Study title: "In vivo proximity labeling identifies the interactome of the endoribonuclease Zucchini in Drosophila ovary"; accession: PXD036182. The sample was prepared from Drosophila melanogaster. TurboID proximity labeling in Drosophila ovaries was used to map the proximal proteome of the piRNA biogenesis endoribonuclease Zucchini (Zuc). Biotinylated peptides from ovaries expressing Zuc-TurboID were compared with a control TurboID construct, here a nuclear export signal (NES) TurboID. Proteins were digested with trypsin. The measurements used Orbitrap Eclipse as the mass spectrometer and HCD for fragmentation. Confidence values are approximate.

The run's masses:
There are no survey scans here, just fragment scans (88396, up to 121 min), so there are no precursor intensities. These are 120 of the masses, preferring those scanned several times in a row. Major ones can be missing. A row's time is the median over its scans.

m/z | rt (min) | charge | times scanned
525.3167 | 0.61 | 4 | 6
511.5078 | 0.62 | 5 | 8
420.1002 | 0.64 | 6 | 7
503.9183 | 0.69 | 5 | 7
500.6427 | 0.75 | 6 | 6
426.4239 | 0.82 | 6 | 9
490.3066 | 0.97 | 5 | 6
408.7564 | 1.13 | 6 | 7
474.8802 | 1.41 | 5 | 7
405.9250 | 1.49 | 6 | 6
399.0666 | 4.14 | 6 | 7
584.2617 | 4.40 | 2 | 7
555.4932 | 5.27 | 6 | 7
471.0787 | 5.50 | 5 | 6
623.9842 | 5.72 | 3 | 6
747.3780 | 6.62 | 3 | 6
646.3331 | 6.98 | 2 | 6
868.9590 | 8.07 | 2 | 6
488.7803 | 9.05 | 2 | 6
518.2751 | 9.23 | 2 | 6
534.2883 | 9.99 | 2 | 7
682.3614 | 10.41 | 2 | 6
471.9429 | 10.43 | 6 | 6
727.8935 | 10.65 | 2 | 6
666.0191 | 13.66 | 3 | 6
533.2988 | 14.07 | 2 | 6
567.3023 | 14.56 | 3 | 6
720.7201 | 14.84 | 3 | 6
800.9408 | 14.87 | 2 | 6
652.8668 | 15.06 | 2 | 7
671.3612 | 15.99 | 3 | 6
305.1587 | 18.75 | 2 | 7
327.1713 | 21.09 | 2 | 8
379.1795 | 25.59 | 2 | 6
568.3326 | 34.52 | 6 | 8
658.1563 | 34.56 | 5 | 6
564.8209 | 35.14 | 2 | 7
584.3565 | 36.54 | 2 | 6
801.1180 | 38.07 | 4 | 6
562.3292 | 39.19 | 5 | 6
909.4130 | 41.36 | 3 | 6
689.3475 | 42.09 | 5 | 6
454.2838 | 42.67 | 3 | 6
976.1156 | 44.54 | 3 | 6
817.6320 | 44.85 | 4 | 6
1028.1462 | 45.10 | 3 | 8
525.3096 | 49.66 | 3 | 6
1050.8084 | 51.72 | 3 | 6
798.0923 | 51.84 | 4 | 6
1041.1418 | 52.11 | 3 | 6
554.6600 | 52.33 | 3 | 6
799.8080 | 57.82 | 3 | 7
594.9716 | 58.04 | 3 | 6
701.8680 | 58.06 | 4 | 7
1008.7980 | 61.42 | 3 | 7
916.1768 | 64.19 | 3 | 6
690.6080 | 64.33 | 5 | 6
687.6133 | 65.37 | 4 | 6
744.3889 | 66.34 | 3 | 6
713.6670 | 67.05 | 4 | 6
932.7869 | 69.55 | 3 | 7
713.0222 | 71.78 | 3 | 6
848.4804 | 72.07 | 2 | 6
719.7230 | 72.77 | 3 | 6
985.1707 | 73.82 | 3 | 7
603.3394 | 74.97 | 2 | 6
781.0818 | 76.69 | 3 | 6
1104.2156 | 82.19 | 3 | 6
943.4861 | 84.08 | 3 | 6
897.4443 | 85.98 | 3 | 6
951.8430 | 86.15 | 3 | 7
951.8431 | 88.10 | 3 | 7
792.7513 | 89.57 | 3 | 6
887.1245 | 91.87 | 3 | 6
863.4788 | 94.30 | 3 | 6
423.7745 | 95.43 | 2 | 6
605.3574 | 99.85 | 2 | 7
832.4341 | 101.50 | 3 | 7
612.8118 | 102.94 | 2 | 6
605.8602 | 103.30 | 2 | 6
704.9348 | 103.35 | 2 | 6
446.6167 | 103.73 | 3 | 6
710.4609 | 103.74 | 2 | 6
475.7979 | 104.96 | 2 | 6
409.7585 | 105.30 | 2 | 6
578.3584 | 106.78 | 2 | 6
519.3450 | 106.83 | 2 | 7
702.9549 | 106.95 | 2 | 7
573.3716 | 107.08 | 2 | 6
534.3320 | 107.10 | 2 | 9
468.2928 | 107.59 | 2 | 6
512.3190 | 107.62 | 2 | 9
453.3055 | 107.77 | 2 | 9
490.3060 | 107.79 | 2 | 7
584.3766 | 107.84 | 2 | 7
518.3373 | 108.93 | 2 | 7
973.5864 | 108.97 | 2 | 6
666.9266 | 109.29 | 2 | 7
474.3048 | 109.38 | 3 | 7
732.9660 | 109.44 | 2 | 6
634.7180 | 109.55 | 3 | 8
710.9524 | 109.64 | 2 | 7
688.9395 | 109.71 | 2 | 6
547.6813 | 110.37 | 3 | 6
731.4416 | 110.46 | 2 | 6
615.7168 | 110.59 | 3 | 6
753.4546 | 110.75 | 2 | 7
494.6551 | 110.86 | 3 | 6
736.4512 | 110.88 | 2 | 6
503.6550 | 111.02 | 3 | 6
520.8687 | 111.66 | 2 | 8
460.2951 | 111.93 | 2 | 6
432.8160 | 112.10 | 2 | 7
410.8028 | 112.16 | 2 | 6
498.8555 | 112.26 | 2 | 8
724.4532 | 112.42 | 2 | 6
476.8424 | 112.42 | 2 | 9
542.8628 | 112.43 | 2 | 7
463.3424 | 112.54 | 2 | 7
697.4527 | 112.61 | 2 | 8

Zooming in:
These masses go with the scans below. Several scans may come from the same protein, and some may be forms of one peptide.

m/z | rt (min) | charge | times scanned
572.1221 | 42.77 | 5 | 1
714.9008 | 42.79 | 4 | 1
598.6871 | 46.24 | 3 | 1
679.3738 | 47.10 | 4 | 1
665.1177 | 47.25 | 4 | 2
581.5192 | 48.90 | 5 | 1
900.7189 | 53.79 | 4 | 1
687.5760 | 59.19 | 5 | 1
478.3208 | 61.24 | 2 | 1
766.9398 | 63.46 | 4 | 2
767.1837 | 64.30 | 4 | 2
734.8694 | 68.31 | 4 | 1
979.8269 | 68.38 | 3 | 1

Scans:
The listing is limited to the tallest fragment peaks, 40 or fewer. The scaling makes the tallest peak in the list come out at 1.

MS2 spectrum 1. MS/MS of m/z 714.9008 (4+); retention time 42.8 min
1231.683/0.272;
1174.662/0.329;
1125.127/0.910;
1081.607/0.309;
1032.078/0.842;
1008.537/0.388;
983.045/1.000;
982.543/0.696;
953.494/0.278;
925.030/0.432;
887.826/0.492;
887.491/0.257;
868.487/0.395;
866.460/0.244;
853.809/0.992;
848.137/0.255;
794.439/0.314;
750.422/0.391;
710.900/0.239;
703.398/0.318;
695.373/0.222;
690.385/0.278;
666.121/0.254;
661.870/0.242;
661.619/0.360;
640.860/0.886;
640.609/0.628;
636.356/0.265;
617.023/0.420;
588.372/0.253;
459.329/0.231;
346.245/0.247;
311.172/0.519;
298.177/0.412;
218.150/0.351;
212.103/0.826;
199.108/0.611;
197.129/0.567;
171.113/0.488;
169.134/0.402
Best match: VPTPNVSVVDLTVRLGKGASYDEIKAK (prob. 0.98)
Labelled peaks:
y18++ isotope: 983.045
y24+++: 853.809
y21++: 1125.127
y24++++ isotope: 640.860
y19++: 1032.078
int. PN: 212.103
y18++: 982.543
y24++++: 640.609
int. PT: 199.108
b2: 197.129
int. PNV: 311.172
y25+++ isotope: 887.826
int. LG: 171.113
y17++: 925.030
y17+++: 617.023
b3: 298.177
a2: 169.134
y16++: 868.487
y21+++: 750.422
b10: 1008.537
y2: 218.150
y22++: 1174.662
y6: 703.398
b8: 794.439
y20++: 1081.607
y13++: 690.385
y8: 953.494
y23++: 1231.683
y25+++: 887.491
y5: 588.372
y3: 346.245
y7: 866.460
y4: 459.329
b7: 695.373

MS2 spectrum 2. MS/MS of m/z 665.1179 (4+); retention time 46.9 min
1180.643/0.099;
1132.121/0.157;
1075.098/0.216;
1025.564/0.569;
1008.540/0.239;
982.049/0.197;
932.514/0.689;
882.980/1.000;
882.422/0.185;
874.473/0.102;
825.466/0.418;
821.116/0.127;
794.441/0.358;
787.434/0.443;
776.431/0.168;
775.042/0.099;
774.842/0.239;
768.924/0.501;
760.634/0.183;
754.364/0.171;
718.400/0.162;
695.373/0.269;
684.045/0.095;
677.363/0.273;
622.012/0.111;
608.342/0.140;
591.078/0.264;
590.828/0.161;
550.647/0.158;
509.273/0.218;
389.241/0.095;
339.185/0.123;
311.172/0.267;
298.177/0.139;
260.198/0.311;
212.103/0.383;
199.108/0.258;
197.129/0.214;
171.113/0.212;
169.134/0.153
Compared with scan 1, this peptide measures about 199.13 Da lighter. Shared peaks include that scan's b2, b3, b7, b8 and b10. Moved by the same mass, divided by the ion's charge: scan 1's y4 to 260.198 (y2 here), y5 to 389.241 (y3 here), y8 to 754.364 (y6 here), y16++ to 768.924 (y14++ here), y17++ to 825.466 (y15++ here).
Best match: VPTPNVSVVDLTVRLGKGASYDEIK (prob. 0.60); PVTPNVSVVDLTVRLGKGASYDEIK (prob. 0.35)
Two adjacent residues could be the other way round.
Labelled peaks (top candidate):
y16++: 882.980
y17++: 932.514
y19++: 1025.564
y14++: 768.924
y22+++: 787.434
y15++: 825.466
int. PN: 212.103
b8: 794.441
y2: 260.198
b7-H2O: 677.363
b7: 695.373
int. PNV: 311.172
y22++++ isotope: 591.078
int. PT: 199.108
b10: 1008.540
b5: 509.273
y20++: 1075.098
b2: 197.129
int. LG: 171.113
y18++: 982.049
y8: 882.422
y6: 754.364
b8-H2O: 776.431
y13++: 718.400
y22++++: 590.828
y15+++: 550.647
y21++: 1132.121
a2: 169.134
b6: 608.342
b3: 298.177
y23+++: 821.116
y17+++: 622.012
y16-NH3++: 874.473
y3: 389.241
y19+++: 684.045

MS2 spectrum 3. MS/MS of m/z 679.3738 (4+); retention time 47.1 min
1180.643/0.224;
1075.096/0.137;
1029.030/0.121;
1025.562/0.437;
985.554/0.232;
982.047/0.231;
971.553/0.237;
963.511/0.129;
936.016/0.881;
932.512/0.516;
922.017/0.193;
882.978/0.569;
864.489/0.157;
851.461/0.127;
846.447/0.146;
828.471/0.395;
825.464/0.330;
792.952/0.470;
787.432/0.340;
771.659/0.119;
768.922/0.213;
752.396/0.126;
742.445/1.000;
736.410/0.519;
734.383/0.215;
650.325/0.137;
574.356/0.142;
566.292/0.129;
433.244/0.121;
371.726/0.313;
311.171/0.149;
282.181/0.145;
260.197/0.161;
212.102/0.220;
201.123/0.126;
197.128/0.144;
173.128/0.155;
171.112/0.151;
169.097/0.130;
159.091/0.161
Best match: (cam)-VPTPNVSVVDLTVRLGKGASYDEIK (prob. 0.30)
Labelled peaks:
y16++: 882.978
y17++: 932.512
y19++: 1025.562
y22+++: 787.432
y15++: 825.464
y18++: 982.047
b7-H2O: 734.383
y14++: 768.922
y2: 260.197
int. PNV: 311.171
y20++: 1075.096
b5: 566.292
b8: 851.461
b7: 752.396

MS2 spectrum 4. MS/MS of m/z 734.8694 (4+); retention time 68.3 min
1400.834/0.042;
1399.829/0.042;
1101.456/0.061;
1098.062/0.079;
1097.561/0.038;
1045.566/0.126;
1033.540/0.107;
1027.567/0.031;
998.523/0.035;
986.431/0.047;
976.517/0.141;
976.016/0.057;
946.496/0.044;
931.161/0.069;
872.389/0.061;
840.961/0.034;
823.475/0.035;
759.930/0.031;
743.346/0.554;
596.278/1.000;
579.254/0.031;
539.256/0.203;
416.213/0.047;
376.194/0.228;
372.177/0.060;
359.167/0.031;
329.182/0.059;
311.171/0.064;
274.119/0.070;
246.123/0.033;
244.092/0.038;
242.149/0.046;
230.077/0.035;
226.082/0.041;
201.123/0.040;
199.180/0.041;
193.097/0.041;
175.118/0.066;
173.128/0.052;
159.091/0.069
Best match: AGISLNDKFVKLISWYDNEFGYSNR (prob. 0.99)
Labelled peaks:
y5: 596.278
y6: 743.346
y3: 376.194
y4: 539.256
b10: 1045.566
b19++ isotope: 1098.062
int. SW: 274.119
imm W: 159.091
y1: 175.118
b4-H2O: 311.171
y9: 1101.456
y7: 872.389
y6++: 372.177
b4: 329.182
b17++: 976.016
int. IS-CO: 173.128
y8: 986.431
b3: 242.149
b9: 946.496
b13 isotope: 1400.834
b13: 1399.829
int. NE-H2O: 226.082
int. IS: 201.123
int. NE: 244.092
b19++: 1097.561
int. ND: 230.077
int. SW-CO: 246.123
y3-NH3: 359.167
y5-NH3: 579.254

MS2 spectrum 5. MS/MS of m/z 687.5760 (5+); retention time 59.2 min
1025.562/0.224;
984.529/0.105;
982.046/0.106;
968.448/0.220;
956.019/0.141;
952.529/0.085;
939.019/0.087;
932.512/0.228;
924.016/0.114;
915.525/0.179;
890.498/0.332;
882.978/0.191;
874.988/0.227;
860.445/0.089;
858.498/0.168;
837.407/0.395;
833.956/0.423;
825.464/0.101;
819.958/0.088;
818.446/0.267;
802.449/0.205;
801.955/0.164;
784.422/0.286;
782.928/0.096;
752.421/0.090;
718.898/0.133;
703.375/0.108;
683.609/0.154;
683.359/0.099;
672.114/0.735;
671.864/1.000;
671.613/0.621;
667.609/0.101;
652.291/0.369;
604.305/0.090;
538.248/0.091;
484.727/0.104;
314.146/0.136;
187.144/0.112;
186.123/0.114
Best match: LTGMAFRVPTPNVSVVDLTVRLGKGASYDEIK (prob. 0.60)
Labelled peaks:
y17++: 932.512
y19++: 1025.562
y16++: 882.978
a2: 187.144
y18++: 982.046
y15++: 825.464
Probably co-isolated: NAQLAQFNFILVVGDKER (3+, m/z 688.04): b3 314.146, y5 604.305, y6 703.375, y8 915.525

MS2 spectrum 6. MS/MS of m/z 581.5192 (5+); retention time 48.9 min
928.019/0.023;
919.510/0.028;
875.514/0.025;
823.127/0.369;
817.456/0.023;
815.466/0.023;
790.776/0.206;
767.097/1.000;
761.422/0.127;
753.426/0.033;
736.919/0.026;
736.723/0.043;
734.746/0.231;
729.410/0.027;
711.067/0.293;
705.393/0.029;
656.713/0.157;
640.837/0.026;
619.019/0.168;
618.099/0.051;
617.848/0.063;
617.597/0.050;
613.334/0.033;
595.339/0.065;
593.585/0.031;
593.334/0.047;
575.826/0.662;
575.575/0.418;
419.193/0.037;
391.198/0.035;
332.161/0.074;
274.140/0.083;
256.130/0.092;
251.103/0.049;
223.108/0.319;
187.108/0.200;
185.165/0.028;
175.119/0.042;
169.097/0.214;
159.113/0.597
Best match: SVSYPAPAYLAHLVAARGRVYLTGTNR (prob. 0.90)
Labelled peaks:
y21+++: 767.097
a2: 159.113
y23+++: 823.127
int. SY-CO: 223.108
y19+++: 711.067
y20+++: 734.746
b2-H2O: 169.097
y22+++: 790.776
b2: 187.108
y17+++: 619.019
y18+++: 656.713
b3-H2O: 256.130
b3: 274.140
int. YPA: 332.161
y16+++: 595.339
int. SY: 251.103
y1: 175.119
b4-H2O: 419.193
int. PAPAYL: 613.334
y17-NH3++: 919.510
y17++: 928.019
y15-NH3++: 815.466

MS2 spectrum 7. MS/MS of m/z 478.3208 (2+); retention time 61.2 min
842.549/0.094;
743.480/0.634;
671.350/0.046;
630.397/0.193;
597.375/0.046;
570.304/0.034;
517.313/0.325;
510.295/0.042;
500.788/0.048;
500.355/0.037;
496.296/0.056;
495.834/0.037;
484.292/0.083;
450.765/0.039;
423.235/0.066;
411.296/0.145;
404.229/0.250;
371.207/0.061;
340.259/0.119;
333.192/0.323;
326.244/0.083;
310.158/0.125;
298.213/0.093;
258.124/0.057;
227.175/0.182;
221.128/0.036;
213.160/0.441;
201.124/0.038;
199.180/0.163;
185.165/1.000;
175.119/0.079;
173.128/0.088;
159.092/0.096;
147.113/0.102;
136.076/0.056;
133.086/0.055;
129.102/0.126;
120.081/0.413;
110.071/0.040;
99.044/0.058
Best match: LVLIIAWK (prob. 0.99)
Labelled peaks:
a2: 185.165
y6: 743.480
b2: 213.160
y4: 517.313
y2: 333.192
y3: 404.229
y5: 630.397
int. LI: 227.175
int. LI-CO: 199.180
int. LIIA: 411.296
y1-H2O: 129.102
int. LII: 340.259
y1: 147.113
imm W: 159.092
y7: 842.549
int. IIA: 298.213
int. IIAW: 484.292
b3: 326.244
int. IAW: 371.207
int. AW: 258.124

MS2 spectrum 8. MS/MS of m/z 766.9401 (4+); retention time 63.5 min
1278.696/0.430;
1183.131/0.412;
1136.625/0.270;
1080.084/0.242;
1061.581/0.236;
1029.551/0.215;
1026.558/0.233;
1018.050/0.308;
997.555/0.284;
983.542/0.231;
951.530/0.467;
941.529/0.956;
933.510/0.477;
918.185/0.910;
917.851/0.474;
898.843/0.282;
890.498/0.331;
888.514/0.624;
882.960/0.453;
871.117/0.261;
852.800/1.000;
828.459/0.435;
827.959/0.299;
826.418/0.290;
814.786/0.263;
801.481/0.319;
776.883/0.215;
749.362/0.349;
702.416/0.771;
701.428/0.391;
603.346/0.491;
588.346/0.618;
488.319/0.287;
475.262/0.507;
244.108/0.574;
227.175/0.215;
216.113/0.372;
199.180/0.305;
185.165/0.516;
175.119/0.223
Best match: VIPALNGKLTGMAFRVPTPNVSVVDLTVR (prob. 0.90)
Labelled peaks:
y6: 702.416
y8: 888.514
a2: 185.165
y5: 603.346
y27+++: 951.530
y7: 801.481
y4: 488.319
y21++: 1136.625
y20++: 1080.084
y1: 175.119
y19++: 1029.551

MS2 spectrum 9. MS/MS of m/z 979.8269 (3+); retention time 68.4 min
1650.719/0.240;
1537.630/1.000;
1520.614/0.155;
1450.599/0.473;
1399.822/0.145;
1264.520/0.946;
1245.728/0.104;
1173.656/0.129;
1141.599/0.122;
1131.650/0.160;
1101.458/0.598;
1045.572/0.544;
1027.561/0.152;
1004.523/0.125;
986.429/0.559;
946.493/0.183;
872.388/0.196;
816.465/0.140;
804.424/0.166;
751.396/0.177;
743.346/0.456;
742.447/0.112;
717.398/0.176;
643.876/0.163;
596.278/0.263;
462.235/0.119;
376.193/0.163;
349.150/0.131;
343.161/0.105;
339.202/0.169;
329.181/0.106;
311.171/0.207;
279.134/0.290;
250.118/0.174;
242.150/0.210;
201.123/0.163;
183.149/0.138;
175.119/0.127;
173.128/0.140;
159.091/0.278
Best match: AGISLNDKFVKLISWYDNEFGYSNR with an M+1 precursor (prob. 0.99)
Labelled peaks:
y12: 1537.630
y10: 1264.520
y9: 1101.458
y8: 986.429
b10: 1045.572
y11: 1450.599
y6: 743.346
imm W: 159.091
y5: 596.278
y13: 1650.719
b3: 242.150
b4-H2O: 311.171
y7: 872.388
b9: 946.493
b12++: 643.876
y3: 376.193
int. IS: 201.123
y12-NH3: 1520.614
b10-H2O: 1027.561
b13: 1399.822
int. IS-CO: 173.128
b11: 1173.656
y1: 175.119
b4: 329.181
int. LND: 343.161

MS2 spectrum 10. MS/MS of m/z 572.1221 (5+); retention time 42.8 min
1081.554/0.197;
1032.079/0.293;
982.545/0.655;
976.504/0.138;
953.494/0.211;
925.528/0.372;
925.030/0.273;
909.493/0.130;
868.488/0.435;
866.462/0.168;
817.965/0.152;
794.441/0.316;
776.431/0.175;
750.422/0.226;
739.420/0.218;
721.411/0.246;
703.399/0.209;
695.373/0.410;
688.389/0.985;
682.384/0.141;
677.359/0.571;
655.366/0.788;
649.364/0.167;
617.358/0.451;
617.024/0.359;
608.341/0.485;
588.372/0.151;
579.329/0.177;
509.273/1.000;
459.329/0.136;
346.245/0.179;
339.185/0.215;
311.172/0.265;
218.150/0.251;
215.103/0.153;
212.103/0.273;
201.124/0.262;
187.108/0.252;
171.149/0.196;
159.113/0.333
Same neutral mass as scan 1, at another charge and at about the same time. The peaks in common include that scan's y7, y8, y16++, y17++, y17+++, y18++, y19++ and y21+++.
Best match: VPTPNVSVVDLTVRLGKGASYDEIKAK (prob. 0.95)
Labelled peaks:
b5: 509.273
y19+++: 688.389
y18+++: 655.366
y18++: 982.545
b7-H2O: 677.359
b6: 608.341
y17+++ isotope: 617.358
y16++: 868.488
b7: 695.373
y17++ isotope: 925.528
y17+++: 617.024
int. VS-CO: 159.113
b8: 794.441
y19++: 1032.079
y17++: 925.030
int. PN: 212.103
int. PNV: 311.172
y2-NH3: 201.124
int. VS: 187.108
y2: 218.150
y20+++: 721.411
y21+++: 750.422
b14++: 739.420
y8: 953.494
y6: 703.399
y10: 1081.554
y3: 346.245
y16+++: 579.329
b8-H2O: 776.431
y7: 866.462
int. VD: 215.103
y15++: 817.965
y5: 588.372
y4: 459.329

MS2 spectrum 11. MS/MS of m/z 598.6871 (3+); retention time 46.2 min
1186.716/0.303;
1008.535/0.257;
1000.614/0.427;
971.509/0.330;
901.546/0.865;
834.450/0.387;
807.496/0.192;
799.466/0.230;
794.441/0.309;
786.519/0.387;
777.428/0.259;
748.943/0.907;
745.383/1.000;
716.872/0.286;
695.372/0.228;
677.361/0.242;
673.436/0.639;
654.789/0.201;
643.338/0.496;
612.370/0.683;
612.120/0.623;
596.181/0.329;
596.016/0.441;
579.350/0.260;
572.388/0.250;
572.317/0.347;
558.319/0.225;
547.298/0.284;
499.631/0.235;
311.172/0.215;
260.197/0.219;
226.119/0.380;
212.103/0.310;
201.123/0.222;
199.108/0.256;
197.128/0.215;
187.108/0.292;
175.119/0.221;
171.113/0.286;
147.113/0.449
Against scan 1, the neutral mass is about 1062.53 Da lighter. The peaks in common include scan 1's b2, b7, b8 and b10. Moved by the same mass, divided by the ion's charge: that scan's y24+++ to 499.631 (y14+++ here).
Best match: VPTPNVSVVDLTVRLGK (prob. 0.99)
Labelled peaks:
y14++: 748.943
y8: 901.546
y6: 673.436
y1: 147.113
y9: 1000.614
y7: 786.519
int. PN: 212.103
b8: 794.441
y11: 1186.716
y2-NH3: 187.108
int. LG: 171.113
b10: 1008.535
int. PT: 199.108
y5: 572.388
b7-H2O: 677.361
y14+++: 499.631
y15++: 799.466
b7: 695.372
int. TV: 201.123
b2: 197.128
int. PNV: 311.172

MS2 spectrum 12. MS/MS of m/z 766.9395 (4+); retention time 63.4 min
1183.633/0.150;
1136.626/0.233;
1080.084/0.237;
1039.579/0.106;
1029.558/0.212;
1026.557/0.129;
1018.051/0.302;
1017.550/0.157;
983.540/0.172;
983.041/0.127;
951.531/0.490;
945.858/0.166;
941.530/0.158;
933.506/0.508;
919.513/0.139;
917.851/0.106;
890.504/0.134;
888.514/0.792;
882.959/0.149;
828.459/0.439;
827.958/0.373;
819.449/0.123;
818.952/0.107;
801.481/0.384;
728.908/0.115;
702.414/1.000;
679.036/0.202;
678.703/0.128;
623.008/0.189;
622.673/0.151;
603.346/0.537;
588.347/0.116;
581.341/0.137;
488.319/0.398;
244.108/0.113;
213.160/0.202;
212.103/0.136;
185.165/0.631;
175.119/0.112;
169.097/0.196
Same precursor as scan 8 and at about the same time. Recurring here: scan 8's y5, y6, y7, y8, y19++, y20++, y21++ and y27+++.
Best match: VIPALNGKLTGMAFRVPTPNVSVVDLTVR (prob. 0.90)
Labelled peaks:
y6: 702.414
y8: 888.514
a2: 185.165
y5: 603.346
y27+++: 951.531
y4: 488.319
y7: 801.481
y20++: 1080.084
y21++: 1136.626
y19++: 1029.558
b2: 213.160
int. PA: 169.097
int. PALNGK: 581.341
int. PN: 212.103
y1: 175.119
b20++: 1039.579

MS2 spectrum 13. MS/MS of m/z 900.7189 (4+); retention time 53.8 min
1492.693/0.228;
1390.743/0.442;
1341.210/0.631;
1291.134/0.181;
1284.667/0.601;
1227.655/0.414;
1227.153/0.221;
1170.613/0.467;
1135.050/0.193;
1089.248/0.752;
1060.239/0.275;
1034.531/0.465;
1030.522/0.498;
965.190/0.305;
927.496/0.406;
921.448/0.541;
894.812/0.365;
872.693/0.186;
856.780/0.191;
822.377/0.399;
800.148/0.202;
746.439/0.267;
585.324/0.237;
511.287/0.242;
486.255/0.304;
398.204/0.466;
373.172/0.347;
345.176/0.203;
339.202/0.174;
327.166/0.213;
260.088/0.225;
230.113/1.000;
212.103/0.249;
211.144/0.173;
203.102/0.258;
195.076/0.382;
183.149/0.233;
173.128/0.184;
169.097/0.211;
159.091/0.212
Best match: IPASAAPLQGLAQISHVQFGAGDQAHLVAVC(cam)TESR (prob. 0.60)
Labelled peaks:
int. ASA: 230.113
y8: 921.448
y29+++: 1030.522
b24-H2O++: 1170.613
int. PASAA: 398.204
y9: 1034.531
y7: 822.377
int. ASA-H2O: 212.103
b6: 511.287
a2: 183.149
int. PASA: 327.166
y21++: 1135.050
y24++: 1291.134
int. PLQ: 339.202
b2: 211.144

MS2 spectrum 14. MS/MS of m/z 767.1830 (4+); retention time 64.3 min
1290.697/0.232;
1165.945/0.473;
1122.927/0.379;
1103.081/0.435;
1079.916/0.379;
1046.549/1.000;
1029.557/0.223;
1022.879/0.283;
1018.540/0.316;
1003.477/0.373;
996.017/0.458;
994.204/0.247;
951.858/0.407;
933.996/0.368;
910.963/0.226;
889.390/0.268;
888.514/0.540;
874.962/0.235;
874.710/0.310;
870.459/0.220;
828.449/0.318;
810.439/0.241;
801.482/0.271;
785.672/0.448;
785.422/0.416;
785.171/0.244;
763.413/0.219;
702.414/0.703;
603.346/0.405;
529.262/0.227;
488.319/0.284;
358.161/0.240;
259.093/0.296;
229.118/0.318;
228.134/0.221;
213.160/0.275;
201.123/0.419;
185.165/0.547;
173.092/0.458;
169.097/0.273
Against scan 8, the neutral mass is about 0.97 Da heavier. Shared peaks include that scan's y4, y5, y6, y7, y8 and y19++. Moved by the same mass, divided by the ion's charge: that scan's y27+++ to 951.858.
Best match: VIPALN(deam)GKLTGMAFRVPTPNVSVVDLTVR (prob. 0.75)
Labelled peaks:
y6: 702.414
a2: 185.165
y8: 888.514
y27+++: 951.858
y5: 603.346
y4: 488.319
b2: 213.160
y7: 801.482
y19++: 1029.557

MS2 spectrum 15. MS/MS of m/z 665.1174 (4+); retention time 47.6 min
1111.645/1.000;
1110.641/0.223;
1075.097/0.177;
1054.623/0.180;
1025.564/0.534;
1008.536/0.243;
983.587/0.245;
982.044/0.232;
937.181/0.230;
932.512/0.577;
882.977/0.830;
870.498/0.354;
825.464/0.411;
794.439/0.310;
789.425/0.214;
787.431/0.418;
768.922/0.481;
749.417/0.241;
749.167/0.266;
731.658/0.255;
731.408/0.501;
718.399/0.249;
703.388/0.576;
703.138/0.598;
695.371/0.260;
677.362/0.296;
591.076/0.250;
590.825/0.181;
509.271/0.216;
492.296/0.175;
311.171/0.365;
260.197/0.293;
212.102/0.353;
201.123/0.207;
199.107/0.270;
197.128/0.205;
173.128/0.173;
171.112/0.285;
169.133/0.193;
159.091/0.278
Against scan 1, the neutral mass is about 199.13 Da lighter. Recurring here: scan 1's b2, b7, b8 and b10. Shifted by that mass, divided by the ion's charge: scan 1's y4 to 260.197 (y2 here), y16++ to 768.922 (y14++ here), y17++ to 825.464 (y15++ here), y18++ to 882.977 (y16++ here), y19++ to 932.512 (y17++ here).
Best match: VPTPNVSVVDLTVRLGKGASYDEIK (prob. 0.98)
Labelled peaks:
y16++: 882.977
y17++: 932.512
y19++: 1025.564
y14++: 768.922
y22+++: 787.431
y15++: 825.464
int. PNV: 311.171
int. PN: 212.102
b8: 794.439
b7-H2O: 677.362
y2: 260.197
int. LG: 171.112
int. PT: 199.107
b7: 695.371
y22++++ isotope: 591.076
y13++: 718.399
b10: 1008.536
y18++: 982.044
b5: 509.271
int. TV: 201.123
b2: 197.128
a2: 169.133
y22++++: 590.825
y20++: 1075.097
int. TV-CO: 173.128

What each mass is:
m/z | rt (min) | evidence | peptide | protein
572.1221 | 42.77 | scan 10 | VPTPNVSVVDLTVRLGKGASYDEIKAK | Gapdh2
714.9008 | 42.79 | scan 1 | VPTPNVSVVDLTVRLGKGASYDEIKAK | Gapdh2
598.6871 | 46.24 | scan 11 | VPTPNVSVVDLTVRLGK | Gapdh2 (or a close relative)
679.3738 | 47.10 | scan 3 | (cam)-VPTPNVSVVDLTVRLGKGASYDEIK (only a guess) | Gapdh2, if the peptide is right
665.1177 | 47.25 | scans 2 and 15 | VPTPNVSVVDLTVRLGKGASYDEIK | Gapdh2
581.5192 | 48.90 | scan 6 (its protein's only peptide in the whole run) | SVSYPAPAYLAHLVAARGRVYLTGTNR | AGO2 (rests on one peptide)
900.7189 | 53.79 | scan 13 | IPASAAPLQGLAQISHVQFGAGDQAHLVAVC(cam)TESR (uncertain) | LD30416p (Q95RG7), if the peptide is right
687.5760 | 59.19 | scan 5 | LTGMAFRVPTPNVSVVDLTVRLGKGASYDEIK (uncertain) | Gapdh2, if the peptide is right
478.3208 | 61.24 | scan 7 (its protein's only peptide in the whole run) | LVLIIAWK | SCCRO (rests on one peptide)
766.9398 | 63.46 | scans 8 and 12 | VIPALNGKLTGMAFRVPTPNVSVVDLTVR | Gapdh2 (or a close relative)
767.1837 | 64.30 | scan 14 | VIPALN(deam)GKLTGMAFRVPTPNVSVVDLTVR (uncertain) | Gapdh2 (or a close relative), if the peptide is right
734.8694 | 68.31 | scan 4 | AGISLNDKFVKLISWYDNEFGYSNR | Gapdh2 (or a close relative)
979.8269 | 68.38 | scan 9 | AGISLNDKFVKLISWYDNEFGYSNR with an M+1 precursor | Gapdh2 (or a close relative)

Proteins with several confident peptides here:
- Scans 1, 4, 8, 9, 10, 11, 12 and 15: 5 peptides of Glyceraldehyde-3-phosphate dehydrogenase 2 (Gapdh2, P07487). These scans cover residues 217-258 and 296-320 of its 332 residues. 3 of the peptides could also come from a close relative. Scans 2, 3, 5 and 14 may belong here too.